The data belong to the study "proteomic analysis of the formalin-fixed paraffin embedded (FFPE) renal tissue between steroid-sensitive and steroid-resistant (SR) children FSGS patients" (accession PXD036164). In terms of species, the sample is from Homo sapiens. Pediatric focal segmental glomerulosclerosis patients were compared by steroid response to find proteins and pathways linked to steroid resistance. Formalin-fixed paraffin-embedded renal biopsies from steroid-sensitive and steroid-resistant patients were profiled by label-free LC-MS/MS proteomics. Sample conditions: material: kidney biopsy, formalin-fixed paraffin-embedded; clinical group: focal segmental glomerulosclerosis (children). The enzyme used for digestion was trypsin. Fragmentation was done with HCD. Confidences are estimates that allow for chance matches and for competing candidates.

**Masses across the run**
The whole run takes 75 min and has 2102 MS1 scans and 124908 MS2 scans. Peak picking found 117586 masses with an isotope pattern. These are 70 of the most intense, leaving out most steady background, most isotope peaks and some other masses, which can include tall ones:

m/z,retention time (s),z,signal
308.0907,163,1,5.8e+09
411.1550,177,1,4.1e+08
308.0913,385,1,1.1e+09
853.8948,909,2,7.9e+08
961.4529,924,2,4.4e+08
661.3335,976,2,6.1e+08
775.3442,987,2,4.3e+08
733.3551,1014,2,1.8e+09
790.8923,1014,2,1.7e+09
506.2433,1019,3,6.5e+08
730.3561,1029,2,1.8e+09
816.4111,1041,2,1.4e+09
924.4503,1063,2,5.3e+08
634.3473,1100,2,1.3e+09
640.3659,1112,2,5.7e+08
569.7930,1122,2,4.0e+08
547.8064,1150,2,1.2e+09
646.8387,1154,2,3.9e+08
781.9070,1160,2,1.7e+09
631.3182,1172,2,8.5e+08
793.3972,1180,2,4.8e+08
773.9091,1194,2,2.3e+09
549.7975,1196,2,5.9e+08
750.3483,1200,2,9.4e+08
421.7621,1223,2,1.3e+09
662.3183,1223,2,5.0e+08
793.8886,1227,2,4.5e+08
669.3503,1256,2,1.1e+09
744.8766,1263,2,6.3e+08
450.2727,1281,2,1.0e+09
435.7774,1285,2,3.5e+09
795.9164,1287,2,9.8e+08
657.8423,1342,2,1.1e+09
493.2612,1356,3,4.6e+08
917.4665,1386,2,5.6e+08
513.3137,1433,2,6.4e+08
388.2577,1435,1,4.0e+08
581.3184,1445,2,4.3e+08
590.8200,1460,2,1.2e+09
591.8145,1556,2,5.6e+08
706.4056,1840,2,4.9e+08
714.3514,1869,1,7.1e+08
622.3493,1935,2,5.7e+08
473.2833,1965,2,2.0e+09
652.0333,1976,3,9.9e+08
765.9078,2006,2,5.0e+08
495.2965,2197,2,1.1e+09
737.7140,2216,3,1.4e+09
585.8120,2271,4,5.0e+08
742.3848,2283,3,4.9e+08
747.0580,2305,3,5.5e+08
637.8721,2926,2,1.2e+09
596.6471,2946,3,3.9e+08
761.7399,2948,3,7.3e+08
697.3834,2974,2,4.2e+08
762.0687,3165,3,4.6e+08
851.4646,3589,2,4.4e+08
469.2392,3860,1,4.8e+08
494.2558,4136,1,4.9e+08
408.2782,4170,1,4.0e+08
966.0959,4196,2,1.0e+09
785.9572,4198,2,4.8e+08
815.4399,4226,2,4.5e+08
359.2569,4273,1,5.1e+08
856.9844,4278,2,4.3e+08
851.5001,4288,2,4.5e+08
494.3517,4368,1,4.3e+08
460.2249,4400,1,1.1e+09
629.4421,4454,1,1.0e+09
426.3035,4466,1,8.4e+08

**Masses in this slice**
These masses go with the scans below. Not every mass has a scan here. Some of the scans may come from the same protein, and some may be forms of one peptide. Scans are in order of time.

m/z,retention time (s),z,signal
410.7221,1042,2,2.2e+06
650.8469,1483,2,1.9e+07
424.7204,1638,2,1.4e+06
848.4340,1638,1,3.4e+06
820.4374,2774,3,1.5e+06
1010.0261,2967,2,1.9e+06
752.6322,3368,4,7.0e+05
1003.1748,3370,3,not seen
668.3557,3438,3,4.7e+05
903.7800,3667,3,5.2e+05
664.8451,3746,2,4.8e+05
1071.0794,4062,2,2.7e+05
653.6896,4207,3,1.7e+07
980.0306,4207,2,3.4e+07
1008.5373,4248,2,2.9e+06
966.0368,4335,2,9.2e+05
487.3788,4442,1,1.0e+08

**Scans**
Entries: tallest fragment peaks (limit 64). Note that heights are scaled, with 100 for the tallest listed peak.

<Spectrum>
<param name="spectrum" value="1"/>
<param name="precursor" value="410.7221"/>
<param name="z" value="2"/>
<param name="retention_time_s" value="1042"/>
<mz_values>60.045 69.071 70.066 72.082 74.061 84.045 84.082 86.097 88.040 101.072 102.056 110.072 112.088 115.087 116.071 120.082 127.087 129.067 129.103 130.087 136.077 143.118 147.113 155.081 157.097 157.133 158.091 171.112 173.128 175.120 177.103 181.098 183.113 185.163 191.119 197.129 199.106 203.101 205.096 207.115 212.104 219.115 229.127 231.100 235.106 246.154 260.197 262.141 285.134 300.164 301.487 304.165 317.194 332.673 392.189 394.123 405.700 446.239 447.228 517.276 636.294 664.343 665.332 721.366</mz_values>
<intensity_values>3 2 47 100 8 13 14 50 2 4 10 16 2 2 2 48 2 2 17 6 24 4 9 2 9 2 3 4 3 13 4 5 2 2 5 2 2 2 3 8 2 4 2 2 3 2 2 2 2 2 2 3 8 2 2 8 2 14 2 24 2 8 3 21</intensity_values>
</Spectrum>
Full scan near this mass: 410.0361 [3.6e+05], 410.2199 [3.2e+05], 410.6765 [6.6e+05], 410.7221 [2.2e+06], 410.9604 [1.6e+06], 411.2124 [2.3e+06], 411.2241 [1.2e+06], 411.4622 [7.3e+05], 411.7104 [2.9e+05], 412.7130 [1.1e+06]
Putative IDs:
* VGFAEAAR (secure)
Peak assignments: 72.082 is imm. V; 84.045 is imm. E-H2O; 102.056 is imm. E; 112.088 is imm. R-NH3; 120.082 is imm. F; 129.103 is a2; 157.097 is b2; 158.091 is y1-NH3; 175.120 is y1; 177.103 is int. GF-CO; 191.119 is int. FA-CO; 205.096 is int. GF; 219.115 is int. FA; 229.127 is y2-NH3; 246.154 is y2; 300.164 is y3-NH3; 304.165 is b3; 317.194 is y3; 332.673 is y6++; 446.239 is y4; 517.276 is y5; 664.343 is y6; 721.366 is y7

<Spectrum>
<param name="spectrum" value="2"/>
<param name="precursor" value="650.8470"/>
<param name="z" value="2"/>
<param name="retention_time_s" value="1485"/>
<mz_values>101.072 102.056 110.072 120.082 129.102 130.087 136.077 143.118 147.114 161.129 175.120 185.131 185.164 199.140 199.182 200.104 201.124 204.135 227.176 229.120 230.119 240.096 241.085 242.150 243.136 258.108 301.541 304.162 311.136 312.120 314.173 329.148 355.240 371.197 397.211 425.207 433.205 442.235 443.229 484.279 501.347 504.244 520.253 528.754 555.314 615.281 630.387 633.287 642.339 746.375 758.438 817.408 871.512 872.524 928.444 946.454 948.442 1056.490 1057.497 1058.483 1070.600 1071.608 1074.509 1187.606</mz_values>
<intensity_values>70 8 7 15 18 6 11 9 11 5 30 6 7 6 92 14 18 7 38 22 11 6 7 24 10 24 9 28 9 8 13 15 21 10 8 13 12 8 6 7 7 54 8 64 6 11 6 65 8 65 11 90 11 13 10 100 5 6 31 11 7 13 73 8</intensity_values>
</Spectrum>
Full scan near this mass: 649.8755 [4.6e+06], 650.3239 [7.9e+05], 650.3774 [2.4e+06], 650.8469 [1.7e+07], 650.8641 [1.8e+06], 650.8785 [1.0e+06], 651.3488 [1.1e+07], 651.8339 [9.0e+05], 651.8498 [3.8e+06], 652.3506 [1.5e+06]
Putative IDs:
* LLQEALEAEER (secure)
Peak assignments: 101.072 is imm. Q; 102.056 is imm. E; 175.120 is y1; 185.131 is int. AL; 199.182 is a2; 227.176 is b2; 242.150 is int. LQ; 243.136 is int. LE; 258.108 is int. QE; 304.162 is y2; 311.136 is int. QEA-H2O; 314.173 is int. EAL; 329.148 is int. QEA; 355.240 is b3; 371.197 is int. LQE; 433.205 is y3; 442.235 is int. LQEA; 484.279 is b4; 504.244 is y4; 528.754 is y9-H2O++; 555.314 is b5; 615.281 is y5-H2O; 633.287 is y5; 746.375 is y6; 817.408 is y7; 928.444 is y8-H2O; 946.454 is y8; 1056.490 is y9-H2O; 1074.509 is y9; 1187.606 is y10

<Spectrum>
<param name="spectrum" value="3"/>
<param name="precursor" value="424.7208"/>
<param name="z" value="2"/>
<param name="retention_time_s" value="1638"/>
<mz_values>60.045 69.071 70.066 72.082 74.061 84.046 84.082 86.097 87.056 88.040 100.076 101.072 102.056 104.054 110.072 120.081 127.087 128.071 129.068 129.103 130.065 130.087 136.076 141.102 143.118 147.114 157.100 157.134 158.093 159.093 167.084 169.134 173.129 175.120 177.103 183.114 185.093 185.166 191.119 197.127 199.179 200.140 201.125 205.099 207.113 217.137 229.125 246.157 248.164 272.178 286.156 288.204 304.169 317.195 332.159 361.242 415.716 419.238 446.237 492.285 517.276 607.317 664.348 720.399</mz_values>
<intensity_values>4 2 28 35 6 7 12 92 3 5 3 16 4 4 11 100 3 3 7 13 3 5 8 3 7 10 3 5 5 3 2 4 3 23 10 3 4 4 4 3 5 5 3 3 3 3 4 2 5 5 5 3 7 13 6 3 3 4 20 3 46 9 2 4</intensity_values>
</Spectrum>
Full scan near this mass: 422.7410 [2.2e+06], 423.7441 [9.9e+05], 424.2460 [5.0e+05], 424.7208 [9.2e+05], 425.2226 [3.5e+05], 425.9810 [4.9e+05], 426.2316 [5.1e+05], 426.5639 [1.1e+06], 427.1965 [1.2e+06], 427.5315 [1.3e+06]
Relative to scan 1, this peptide measures about 28.00 Da heavier. Recurring here: scan 1's y1, y2, y3, y4, y5 and y6. Shifted by that mass: scan 1's b2 to 185.093, b3 to 332.159.
Putative IDs:
* [Formyl]-VGFAEAAR (probable)
Peak assignments: 72.082 is imm. V; 84.046 is imm. E-H2O; 100.076 is a1; 102.056 is imm. E; 120.081 is imm. F; 128.071 is b1; 158.093 is y1-NH3; 167.084 is b2-H2O; 175.120 is y1; 177.103 is int. GF-CO; 185.093 is b2; 205.099 is int. GF; 246.157 is y2; 304.169 is a3; 317.195 is y3; 332.159 is b3; 415.716 is parent-H2O++; 446.237 is y4; 517.276 is y5; 664.348 is y6

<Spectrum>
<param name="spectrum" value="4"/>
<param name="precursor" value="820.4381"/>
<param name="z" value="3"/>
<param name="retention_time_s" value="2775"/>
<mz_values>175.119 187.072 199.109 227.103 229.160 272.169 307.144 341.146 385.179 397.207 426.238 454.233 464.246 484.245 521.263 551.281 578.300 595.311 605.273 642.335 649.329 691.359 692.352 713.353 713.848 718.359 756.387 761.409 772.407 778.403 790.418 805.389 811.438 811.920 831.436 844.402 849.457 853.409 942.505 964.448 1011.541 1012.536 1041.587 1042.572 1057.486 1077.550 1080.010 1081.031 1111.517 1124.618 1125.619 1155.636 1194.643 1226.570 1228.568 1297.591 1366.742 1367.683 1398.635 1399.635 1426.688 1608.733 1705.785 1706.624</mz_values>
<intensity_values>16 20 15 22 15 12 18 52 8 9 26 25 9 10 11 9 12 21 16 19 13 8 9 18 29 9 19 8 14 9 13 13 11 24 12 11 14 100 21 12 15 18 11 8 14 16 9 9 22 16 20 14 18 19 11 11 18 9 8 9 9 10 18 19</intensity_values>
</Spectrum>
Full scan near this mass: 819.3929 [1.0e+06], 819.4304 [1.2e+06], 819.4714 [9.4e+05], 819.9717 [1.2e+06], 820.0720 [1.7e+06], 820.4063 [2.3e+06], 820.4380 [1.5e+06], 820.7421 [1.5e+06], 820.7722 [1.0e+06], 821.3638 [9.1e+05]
Putative IDs:
* K[Methyl]AYWQVHLDQVEVASGLTLC[Carbamidomethyl]K (probable)
Peak assignments: 307.144 is y2; 464.246 is b7++; 578.300 is b9++; 642.335 is b10++; 691.359 is b5; 756.387 is b12++; 772.407 is b6-H2O; 778.403 is y7; 790.418 is b6; 831.436 is y8-H2O; 849.457 is y8; 1011.541 is b18-H2O++; 1077.550 is y10

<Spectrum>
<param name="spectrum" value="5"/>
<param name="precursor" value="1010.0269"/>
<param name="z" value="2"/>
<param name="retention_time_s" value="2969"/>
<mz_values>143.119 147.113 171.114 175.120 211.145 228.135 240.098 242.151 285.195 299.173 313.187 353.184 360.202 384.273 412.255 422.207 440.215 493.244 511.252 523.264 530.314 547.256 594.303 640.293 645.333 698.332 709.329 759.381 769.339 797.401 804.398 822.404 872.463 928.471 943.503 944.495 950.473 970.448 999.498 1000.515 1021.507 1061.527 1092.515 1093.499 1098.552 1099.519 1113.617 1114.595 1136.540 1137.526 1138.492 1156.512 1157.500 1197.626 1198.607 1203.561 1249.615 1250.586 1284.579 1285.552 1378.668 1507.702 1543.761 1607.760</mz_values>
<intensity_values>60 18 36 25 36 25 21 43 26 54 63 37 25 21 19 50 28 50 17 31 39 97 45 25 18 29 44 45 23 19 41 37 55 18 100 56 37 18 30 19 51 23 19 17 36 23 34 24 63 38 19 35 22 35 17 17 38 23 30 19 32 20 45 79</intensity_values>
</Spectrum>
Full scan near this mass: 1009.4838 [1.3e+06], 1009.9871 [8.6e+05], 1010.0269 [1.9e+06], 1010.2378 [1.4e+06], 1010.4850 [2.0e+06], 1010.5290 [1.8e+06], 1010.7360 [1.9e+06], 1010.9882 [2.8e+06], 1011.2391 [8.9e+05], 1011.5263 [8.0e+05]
Putative IDs:
* AIGAVPLIQGEYM[Oxidation]IPC[Carbamidomethyl]E[Methyl]K (outside chance)
Peak assignments: 147.113 is y1; 228.135 is int. GAV; 242.151 is b3; 285.195 is a4; 299.173 is int. IQG; 313.187 is b4; 412.255 is b5; 547.256 is y4; 804.398 is y13++; 970.448 is y7; 1092.515 is y9-CH4SO; 1138.492 is y9-H2O; 1156.512 is y9; 1284.579 is y10; 1607.760 is y13

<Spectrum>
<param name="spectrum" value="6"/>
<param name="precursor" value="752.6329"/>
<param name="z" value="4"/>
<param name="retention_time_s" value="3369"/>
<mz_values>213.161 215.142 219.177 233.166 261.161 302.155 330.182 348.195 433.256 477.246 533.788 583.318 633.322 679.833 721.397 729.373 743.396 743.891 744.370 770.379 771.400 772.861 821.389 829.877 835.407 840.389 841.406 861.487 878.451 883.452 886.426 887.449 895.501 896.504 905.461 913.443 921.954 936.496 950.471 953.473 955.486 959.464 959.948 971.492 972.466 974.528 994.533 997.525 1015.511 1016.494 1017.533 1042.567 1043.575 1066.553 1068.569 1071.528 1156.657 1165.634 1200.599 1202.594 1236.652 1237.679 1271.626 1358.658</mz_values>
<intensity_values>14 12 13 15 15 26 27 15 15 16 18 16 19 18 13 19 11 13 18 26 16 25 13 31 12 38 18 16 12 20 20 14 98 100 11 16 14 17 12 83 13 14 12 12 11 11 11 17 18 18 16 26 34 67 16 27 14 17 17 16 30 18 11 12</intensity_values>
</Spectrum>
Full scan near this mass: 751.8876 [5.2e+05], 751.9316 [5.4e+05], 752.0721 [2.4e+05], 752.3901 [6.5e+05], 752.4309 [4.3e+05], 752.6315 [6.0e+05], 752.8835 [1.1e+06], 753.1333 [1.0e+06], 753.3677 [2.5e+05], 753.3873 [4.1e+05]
Putative IDs:
* DADLRPGDIIVAINGESAEGMLHAEAQSK (probable)
Peak assignments: 302.155 is int. GML; 477.246 is b9++; 533.788 is b10++; 583.318 is b11++; 633.322 is y6; 679.833 is y13++; 770.379 is y7; 772.861 is y15++; 829.877 is y16++; 840.389 is b8; 883.452 is y8; 886.426 is y17++; 913.443 is y18-NH3++; 921.954 is y18++; 953.473 is b9; 971.492 is y19++; 1066.553 is b10; 1071.528 is y10; 1165.634 is b11; 1200.599 is y11; 1236.652 is b12; 1271.626 is y12; 1358.658 is y13

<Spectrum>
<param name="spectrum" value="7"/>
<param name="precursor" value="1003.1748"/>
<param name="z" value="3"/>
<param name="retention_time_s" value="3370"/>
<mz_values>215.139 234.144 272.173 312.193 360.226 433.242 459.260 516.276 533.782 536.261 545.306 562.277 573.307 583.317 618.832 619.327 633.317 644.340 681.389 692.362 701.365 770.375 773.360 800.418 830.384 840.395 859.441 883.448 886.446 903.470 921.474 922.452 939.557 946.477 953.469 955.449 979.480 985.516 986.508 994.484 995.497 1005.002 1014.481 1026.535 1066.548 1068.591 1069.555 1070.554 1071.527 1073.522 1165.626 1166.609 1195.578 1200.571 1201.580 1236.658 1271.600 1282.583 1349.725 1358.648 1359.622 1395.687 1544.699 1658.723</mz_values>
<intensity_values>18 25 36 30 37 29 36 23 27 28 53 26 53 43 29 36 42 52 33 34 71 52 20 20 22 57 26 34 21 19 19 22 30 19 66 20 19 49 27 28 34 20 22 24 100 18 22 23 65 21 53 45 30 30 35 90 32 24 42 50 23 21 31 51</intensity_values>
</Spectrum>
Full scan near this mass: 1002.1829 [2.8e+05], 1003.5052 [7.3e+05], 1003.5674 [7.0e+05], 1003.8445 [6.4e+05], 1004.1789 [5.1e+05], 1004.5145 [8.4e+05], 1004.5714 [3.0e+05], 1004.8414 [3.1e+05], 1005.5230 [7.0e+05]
Same neutral mass as scan 6, in a different charge state and at about the same time. The peaks in common include scan 6's b11++, b12, y6, y7, y8, y10, y12 and y13.
Putative IDs:
* DADLRPGDIIVAINGESAEGMLHAEAQSK (secure)
Peak assignments: 234.144 is y2; 433.242 is y4; 533.782 is b10++; 536.261 is y10++; 562.277 is y5; 583.317 is b11++; 618.832 is b12++; 619.327 is b12++ isotope; 633.317 is y6; 770.375 is y7; 840.395 is b8; 883.448 is y8; 953.469 is b9; 1066.548 is b10; 1071.527 is y10; 1165.626 is b11; 1200.571 is y11; 1201.580 is y11 isotope; 1236.658 is b12; 1271.600 is y12; 1349.725 is b13; 1358.648 is y13; 1544.699 is y15; 1658.723 is y16

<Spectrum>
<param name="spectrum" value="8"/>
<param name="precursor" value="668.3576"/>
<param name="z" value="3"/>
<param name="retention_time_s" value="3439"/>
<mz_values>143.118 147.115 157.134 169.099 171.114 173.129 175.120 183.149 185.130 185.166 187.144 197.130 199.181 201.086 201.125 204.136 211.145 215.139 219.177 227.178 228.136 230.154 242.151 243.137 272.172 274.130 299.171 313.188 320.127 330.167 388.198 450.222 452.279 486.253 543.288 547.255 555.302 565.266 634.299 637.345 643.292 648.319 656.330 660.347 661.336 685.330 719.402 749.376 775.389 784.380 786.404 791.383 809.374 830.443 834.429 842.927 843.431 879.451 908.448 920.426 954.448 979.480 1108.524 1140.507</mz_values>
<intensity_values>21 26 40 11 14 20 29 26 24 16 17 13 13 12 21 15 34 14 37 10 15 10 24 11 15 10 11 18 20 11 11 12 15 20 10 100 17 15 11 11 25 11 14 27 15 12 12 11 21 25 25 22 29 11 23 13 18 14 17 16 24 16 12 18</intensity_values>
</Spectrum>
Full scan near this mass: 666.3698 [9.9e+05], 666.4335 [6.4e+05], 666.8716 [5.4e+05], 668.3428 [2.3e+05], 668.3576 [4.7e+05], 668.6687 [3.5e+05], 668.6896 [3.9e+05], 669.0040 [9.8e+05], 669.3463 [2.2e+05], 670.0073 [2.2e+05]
Putative IDs:
* AIGAVPLIQGEYMIPC[Carbamidomethyl]E[Methyl]K (favoured)
* AIGAVPLIQGEYMIPC[Carbamidomethyl]EK[Methyl] (outside chance)
Peak assignments for the leading candidate: 147.115 is y1; 157.134 is a2; 185.130 is b2; 228.136 is int. GAV; 242.151 is b3; 274.130 is y4++; 299.171 is int. IQG; 313.188 is b4; 547.255 is y4; 660.347 is y5; 791.383 is y6; 954.448 is y7; 1140.507 is y9

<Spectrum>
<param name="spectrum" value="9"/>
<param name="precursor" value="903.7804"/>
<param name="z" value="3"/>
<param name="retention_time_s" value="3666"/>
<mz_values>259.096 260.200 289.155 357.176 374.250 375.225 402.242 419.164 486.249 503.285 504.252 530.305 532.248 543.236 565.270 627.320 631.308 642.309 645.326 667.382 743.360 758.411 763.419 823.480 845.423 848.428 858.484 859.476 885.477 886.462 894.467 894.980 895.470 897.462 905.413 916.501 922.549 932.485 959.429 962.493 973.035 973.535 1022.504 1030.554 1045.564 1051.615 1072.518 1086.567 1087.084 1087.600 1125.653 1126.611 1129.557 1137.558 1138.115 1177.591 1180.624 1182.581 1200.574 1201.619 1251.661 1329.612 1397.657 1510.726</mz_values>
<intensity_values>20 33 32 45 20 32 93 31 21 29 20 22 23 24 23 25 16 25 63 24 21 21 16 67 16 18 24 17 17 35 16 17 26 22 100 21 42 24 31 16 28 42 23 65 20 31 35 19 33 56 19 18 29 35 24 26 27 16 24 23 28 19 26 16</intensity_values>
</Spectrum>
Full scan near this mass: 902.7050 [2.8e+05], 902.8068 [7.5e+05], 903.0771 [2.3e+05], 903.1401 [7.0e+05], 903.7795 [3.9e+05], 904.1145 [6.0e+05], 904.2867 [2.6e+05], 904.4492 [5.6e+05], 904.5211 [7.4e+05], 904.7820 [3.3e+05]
Putative IDs:
* [Formyl]-TFEHVTSEIGAEEAEEVGVEHLLR (outside chance)
* TFEHVTS[Formyl]EIGAEEAEEVGVEHLLR (outside chance)
* TFEHVT[Formyl]SEIGAEEAEEVGVEHLLR (outside chance)
* T[Formyl]FEHVTSEIGAEEAEEVGVEHLLR (outside chance)
Peak assignments for the leading candidate: 375.225 is y6-NH3++; 565.270 is b10++; 667.382 is y5; 823.480 is y7; 922.549 is y8; 959.429 is b8; 1180.624 is y10; 1200.574 is b11; 1251.661 is y11; 1329.612 is b12

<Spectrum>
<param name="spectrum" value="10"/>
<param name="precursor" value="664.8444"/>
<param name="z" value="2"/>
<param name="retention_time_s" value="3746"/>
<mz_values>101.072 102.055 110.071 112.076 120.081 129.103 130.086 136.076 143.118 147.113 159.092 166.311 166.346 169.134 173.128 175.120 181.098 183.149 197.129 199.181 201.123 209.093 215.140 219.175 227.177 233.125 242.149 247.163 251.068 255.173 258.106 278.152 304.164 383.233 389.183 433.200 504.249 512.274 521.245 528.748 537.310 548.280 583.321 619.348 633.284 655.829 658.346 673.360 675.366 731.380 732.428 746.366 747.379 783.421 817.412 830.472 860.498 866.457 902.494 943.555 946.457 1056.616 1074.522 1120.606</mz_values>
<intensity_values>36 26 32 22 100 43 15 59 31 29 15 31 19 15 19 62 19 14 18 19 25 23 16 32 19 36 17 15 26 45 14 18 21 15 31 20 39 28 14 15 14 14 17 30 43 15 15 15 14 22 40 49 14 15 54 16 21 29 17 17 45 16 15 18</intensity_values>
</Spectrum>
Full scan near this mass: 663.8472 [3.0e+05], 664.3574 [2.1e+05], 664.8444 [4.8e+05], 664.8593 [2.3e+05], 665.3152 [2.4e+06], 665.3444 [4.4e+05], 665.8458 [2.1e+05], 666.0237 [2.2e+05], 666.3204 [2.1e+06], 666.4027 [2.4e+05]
Relative to scan 2, this peptide measures about 27.99 Da heavier. The peaks in common include scan 2's y2, y3, y4, y5, y6, y7, y8 and y9. Moved by the same mass: scan 2's b2 to 255.173, b3 to 383.233, b4 to 512.274, b5 to 583.321.
Putative IDs:
* [Formyl]-LLQEALEAEER (probable)
Peak assignments: 101.072 is imm. Q; 102.055 is imm. E; 175.120 is y1; 227.177 is a2; 255.173 is b2; 304.164 is y2; 383.233 is b3; 433.200 is y3; 504.249 is y4; 512.274 is b4; 528.748 is y9-H2O++; 583.321 is b5; 633.284 is y5; 655.829 is parent-H2O++; 746.366 is y6; 817.412 is y7; 946.457 is y8; 1074.522 is y9

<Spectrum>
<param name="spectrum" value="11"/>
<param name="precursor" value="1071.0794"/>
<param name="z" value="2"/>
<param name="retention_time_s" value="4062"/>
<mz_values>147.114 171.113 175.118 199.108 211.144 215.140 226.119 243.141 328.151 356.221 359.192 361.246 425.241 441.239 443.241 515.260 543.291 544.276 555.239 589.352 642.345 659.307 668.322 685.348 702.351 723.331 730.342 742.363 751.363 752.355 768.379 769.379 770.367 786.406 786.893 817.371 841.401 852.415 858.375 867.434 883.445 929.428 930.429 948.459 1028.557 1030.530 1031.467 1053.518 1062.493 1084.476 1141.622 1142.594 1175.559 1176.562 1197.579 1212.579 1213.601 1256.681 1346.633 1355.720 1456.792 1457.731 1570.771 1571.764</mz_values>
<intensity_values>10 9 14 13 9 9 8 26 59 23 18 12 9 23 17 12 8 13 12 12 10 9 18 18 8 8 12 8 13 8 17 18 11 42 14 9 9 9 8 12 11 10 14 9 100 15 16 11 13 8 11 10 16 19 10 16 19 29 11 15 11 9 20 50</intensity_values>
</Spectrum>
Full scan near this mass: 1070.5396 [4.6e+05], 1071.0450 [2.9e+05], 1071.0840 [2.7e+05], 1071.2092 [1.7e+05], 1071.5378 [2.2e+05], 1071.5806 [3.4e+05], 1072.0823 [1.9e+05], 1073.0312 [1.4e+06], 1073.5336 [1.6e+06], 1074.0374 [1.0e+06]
Putative IDs:
* [Formyl]-TILSNQTVDIPENVDITLK (outside chance)
Peak assignments: 147.114 is y1; 215.140 is a2; 356.221 is b3; 361.246 is y3; 425.241 is b4-H2O; 555.239 is int. PENVD; 589.352 is y5; 668.322 is b6-NH3; 685.348 is b6; 768.379 is b7-H2O; 769.379 is b7-NH3; 786.406 is b7; 1028.557 is y9; 1256.681 is y11; 1355.720 is y12; 1456.792 is y13

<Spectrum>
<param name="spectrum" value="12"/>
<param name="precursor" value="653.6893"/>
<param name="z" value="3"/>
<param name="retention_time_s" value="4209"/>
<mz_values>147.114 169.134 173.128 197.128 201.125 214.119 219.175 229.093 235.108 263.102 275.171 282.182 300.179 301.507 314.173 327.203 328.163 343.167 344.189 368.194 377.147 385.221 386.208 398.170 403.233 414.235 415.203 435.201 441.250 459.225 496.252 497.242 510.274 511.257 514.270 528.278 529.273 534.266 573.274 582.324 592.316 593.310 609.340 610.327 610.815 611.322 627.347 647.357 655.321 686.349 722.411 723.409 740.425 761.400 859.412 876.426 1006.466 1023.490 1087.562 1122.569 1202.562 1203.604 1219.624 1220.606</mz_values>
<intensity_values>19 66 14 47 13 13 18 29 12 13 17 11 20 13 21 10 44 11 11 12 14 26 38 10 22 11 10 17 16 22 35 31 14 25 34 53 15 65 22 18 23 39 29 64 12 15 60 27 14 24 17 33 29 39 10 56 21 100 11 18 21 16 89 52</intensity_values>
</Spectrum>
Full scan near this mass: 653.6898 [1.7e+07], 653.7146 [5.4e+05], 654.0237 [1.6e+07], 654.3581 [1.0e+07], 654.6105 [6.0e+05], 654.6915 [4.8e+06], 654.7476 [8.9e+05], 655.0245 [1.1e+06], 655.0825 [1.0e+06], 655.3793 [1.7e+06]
Putative IDs:
* ISVNNVLPVFDNLMQQK (secure)
Peak assignments: 147.114 is y1; 169.134 is int. PV-CO; 173.128 is a2; 197.128 is int. PV; 201.125 is b2; 214.119 is int. VN; 229.093 is int. NN; 235.108 is int. FD-CO; 263.102 is int. FD; 275.171 is y2; 282.182 is b3-H2O; 327.203 is int. NVL; 328.163 is int. VNN; 377.147 is int. FDN; 385.221 is y3-H2O; 386.208 is y3-NH3; 403.233 is y3; 414.235 is b4; 441.250 is int. NNVL; 459.225 is int. PVFD; 510.274 is b5-H2O; 511.257 is b5-NH3; 528.278 is b5; 534.266 is y4; 609.340 is b6-H2O; 610.327 is b6-NH3; 627.347 is b6; 647.357 is y5; 686.349 is int. PVFDNL; 722.411 is b7-H2O; 723.409 is b7-NH3; 740.425 is b7; 761.400 is y6; 859.412 is y7-NH3; 876.426 is y7; 1006.466 is y8-NH3; 1023.490 is y8; 1122.569 is y9; 1219.624 is y10

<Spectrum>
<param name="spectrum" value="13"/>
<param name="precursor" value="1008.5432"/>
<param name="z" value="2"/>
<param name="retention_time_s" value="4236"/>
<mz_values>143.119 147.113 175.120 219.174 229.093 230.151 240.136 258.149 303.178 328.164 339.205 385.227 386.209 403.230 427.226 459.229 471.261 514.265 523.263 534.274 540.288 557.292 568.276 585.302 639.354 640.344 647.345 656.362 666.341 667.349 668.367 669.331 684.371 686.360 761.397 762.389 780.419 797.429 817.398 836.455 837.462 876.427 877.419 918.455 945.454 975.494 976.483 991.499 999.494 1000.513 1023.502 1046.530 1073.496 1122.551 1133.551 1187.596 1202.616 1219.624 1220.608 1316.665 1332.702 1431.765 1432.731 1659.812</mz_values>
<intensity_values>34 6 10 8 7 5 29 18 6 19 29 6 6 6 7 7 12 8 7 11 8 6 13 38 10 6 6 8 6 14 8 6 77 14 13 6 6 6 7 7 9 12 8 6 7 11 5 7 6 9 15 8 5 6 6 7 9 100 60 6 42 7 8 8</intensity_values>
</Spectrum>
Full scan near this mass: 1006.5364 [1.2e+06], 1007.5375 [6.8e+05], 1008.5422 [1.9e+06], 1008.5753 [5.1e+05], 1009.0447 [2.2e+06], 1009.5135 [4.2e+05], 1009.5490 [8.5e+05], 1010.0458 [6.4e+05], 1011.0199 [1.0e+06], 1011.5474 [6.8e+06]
Compared with scan 12, the neutral mass is about 57.03 Da heavier. Recurring here: scan 12's y3, y4, y5, y6, y7, y8, y9 and y10. Moved by the same mass: scan 12's b2 to 258.149, b4 to 471.261, b5 to 585.302, b6 to 684.371.
Putative IDs:
* [Carbamidomethyl]-ISVNNVLPVFDNLMQQK (favoured)
Peak assignments: 143.119 is a1; 147.113 is y1; 229.093 is int. NN; 230.151 is a2; 240.136 is b2-H2O; 258.149 is b2; 328.164 is int. VNN; 339.205 is b3-H2O; 386.209 is y3-NH3; 403.230 is y3; 459.229 is int. PVFD; 471.261 is b4; 534.274 is y4; 568.276 is b5-NH3; 585.302 is b5; 647.345 is y5; 667.349 is b6-NH3; 684.371 is b6; 761.397 is y6; 780.419 is b7-NH3; 876.427 is y7; 1023.502 is y8; 1122.551 is y9; 1219.624 is y10; 1332.702 is y11; 1431.765 is y12

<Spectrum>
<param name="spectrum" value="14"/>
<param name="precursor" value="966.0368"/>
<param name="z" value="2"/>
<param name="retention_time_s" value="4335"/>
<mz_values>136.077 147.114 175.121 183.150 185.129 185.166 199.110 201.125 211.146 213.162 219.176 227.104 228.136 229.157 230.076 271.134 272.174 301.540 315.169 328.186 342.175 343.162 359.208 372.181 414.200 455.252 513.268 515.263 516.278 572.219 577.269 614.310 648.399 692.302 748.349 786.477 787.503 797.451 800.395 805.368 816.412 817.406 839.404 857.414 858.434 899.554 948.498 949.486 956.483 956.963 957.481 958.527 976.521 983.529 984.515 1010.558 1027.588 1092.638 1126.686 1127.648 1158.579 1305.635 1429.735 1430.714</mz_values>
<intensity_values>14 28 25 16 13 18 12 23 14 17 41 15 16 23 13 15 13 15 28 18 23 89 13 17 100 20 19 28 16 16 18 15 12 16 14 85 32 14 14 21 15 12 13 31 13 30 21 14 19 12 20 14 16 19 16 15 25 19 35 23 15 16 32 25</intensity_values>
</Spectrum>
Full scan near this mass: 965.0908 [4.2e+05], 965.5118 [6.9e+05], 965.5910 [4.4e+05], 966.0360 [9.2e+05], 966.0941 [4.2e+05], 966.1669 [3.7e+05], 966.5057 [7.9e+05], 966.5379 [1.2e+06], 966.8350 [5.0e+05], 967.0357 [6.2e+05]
Putative IDs:
* [Formyl]-SNLAYDIVQLPTGLTGIK (probable)
Peak assignments: 136.077 is imm. Y; 147.114 is y1; 230.076 is b2; 315.169 is a3; 328.186 is int. DIV; 343.162 is b3; 414.200 is b4; 577.269 is b5; 692.302 is b6; 786.477 is y8; 805.368 is b7; 899.554 is y9; 1126.686 is y11

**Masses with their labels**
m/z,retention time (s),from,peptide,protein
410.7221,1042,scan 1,VGFAEAAR,CTSD
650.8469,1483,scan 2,LLQEALEAEER,PDLIM2
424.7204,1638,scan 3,[Formyl]-VGFAEAAR,CTSD
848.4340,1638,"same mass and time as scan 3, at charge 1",[Formyl]-VGFAEAAR,CTSD
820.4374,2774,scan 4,K[Methyl]AYWQVHLDQVEVASGLTLC[Carbamidomethyl]K,CTSD
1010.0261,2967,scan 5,AIGAVPLIQGEYM[Oxidation]IPC[Carbamidomethyl]E[Methyl]K (only a guess),"CTSD, if the peptide is right"
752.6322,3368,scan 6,DADLRPGDIIVAINGESAEGMLHAEAQSK,PDLIM2
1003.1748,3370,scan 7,DADLRPGDIIVAINGESAEGMLHAEAQSK,PDLIM2
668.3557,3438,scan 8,AIGAVPLIQGEYMIPC[Carbamidomethyl]E[Methyl]K (site uncertain),CTSD
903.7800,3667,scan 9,[Formyl]-TFEHVTSEIGAEEAEEVGVEHLLR (only a guess),"PSMD7, if the peptide is right"
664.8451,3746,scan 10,[Formyl]-LLQEALEAEER,PDLIM2
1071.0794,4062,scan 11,[Formyl]-TILSNQTVDIPENVDITLK (only a guess),"RPL9, if the peptide is right"
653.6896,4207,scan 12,ISVNNVLPVFDNLMQQK,CTSD
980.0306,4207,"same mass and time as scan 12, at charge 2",ISVNNVLPVFDNLMQQK,CTSD
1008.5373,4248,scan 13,[Carbamidomethyl]-ISVNNVLPVFDNLMQQK (uncertain),"CTSD, if the peptide is right"
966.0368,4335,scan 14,[Formyl]-SNLAYDIVQLPTGLTGIK,HSPA4
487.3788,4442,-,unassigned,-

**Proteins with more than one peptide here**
- Scans 1, 3, 4, 8 and 12: 4 peptides of Cathepsin D (CTSD, P07339). These scans cover residues 206-222, 267-287, 314-331 and 404-411 of its 412 residues. Scans 5 and 13 may belong here too.
- Scans 2, 6, 7 and 10: 2 peptides of PDZ and LIM domain protein 2 (PDLIM2, Q96JY6). These scans cover residues 40-68 and 244-254 of its 352 residues.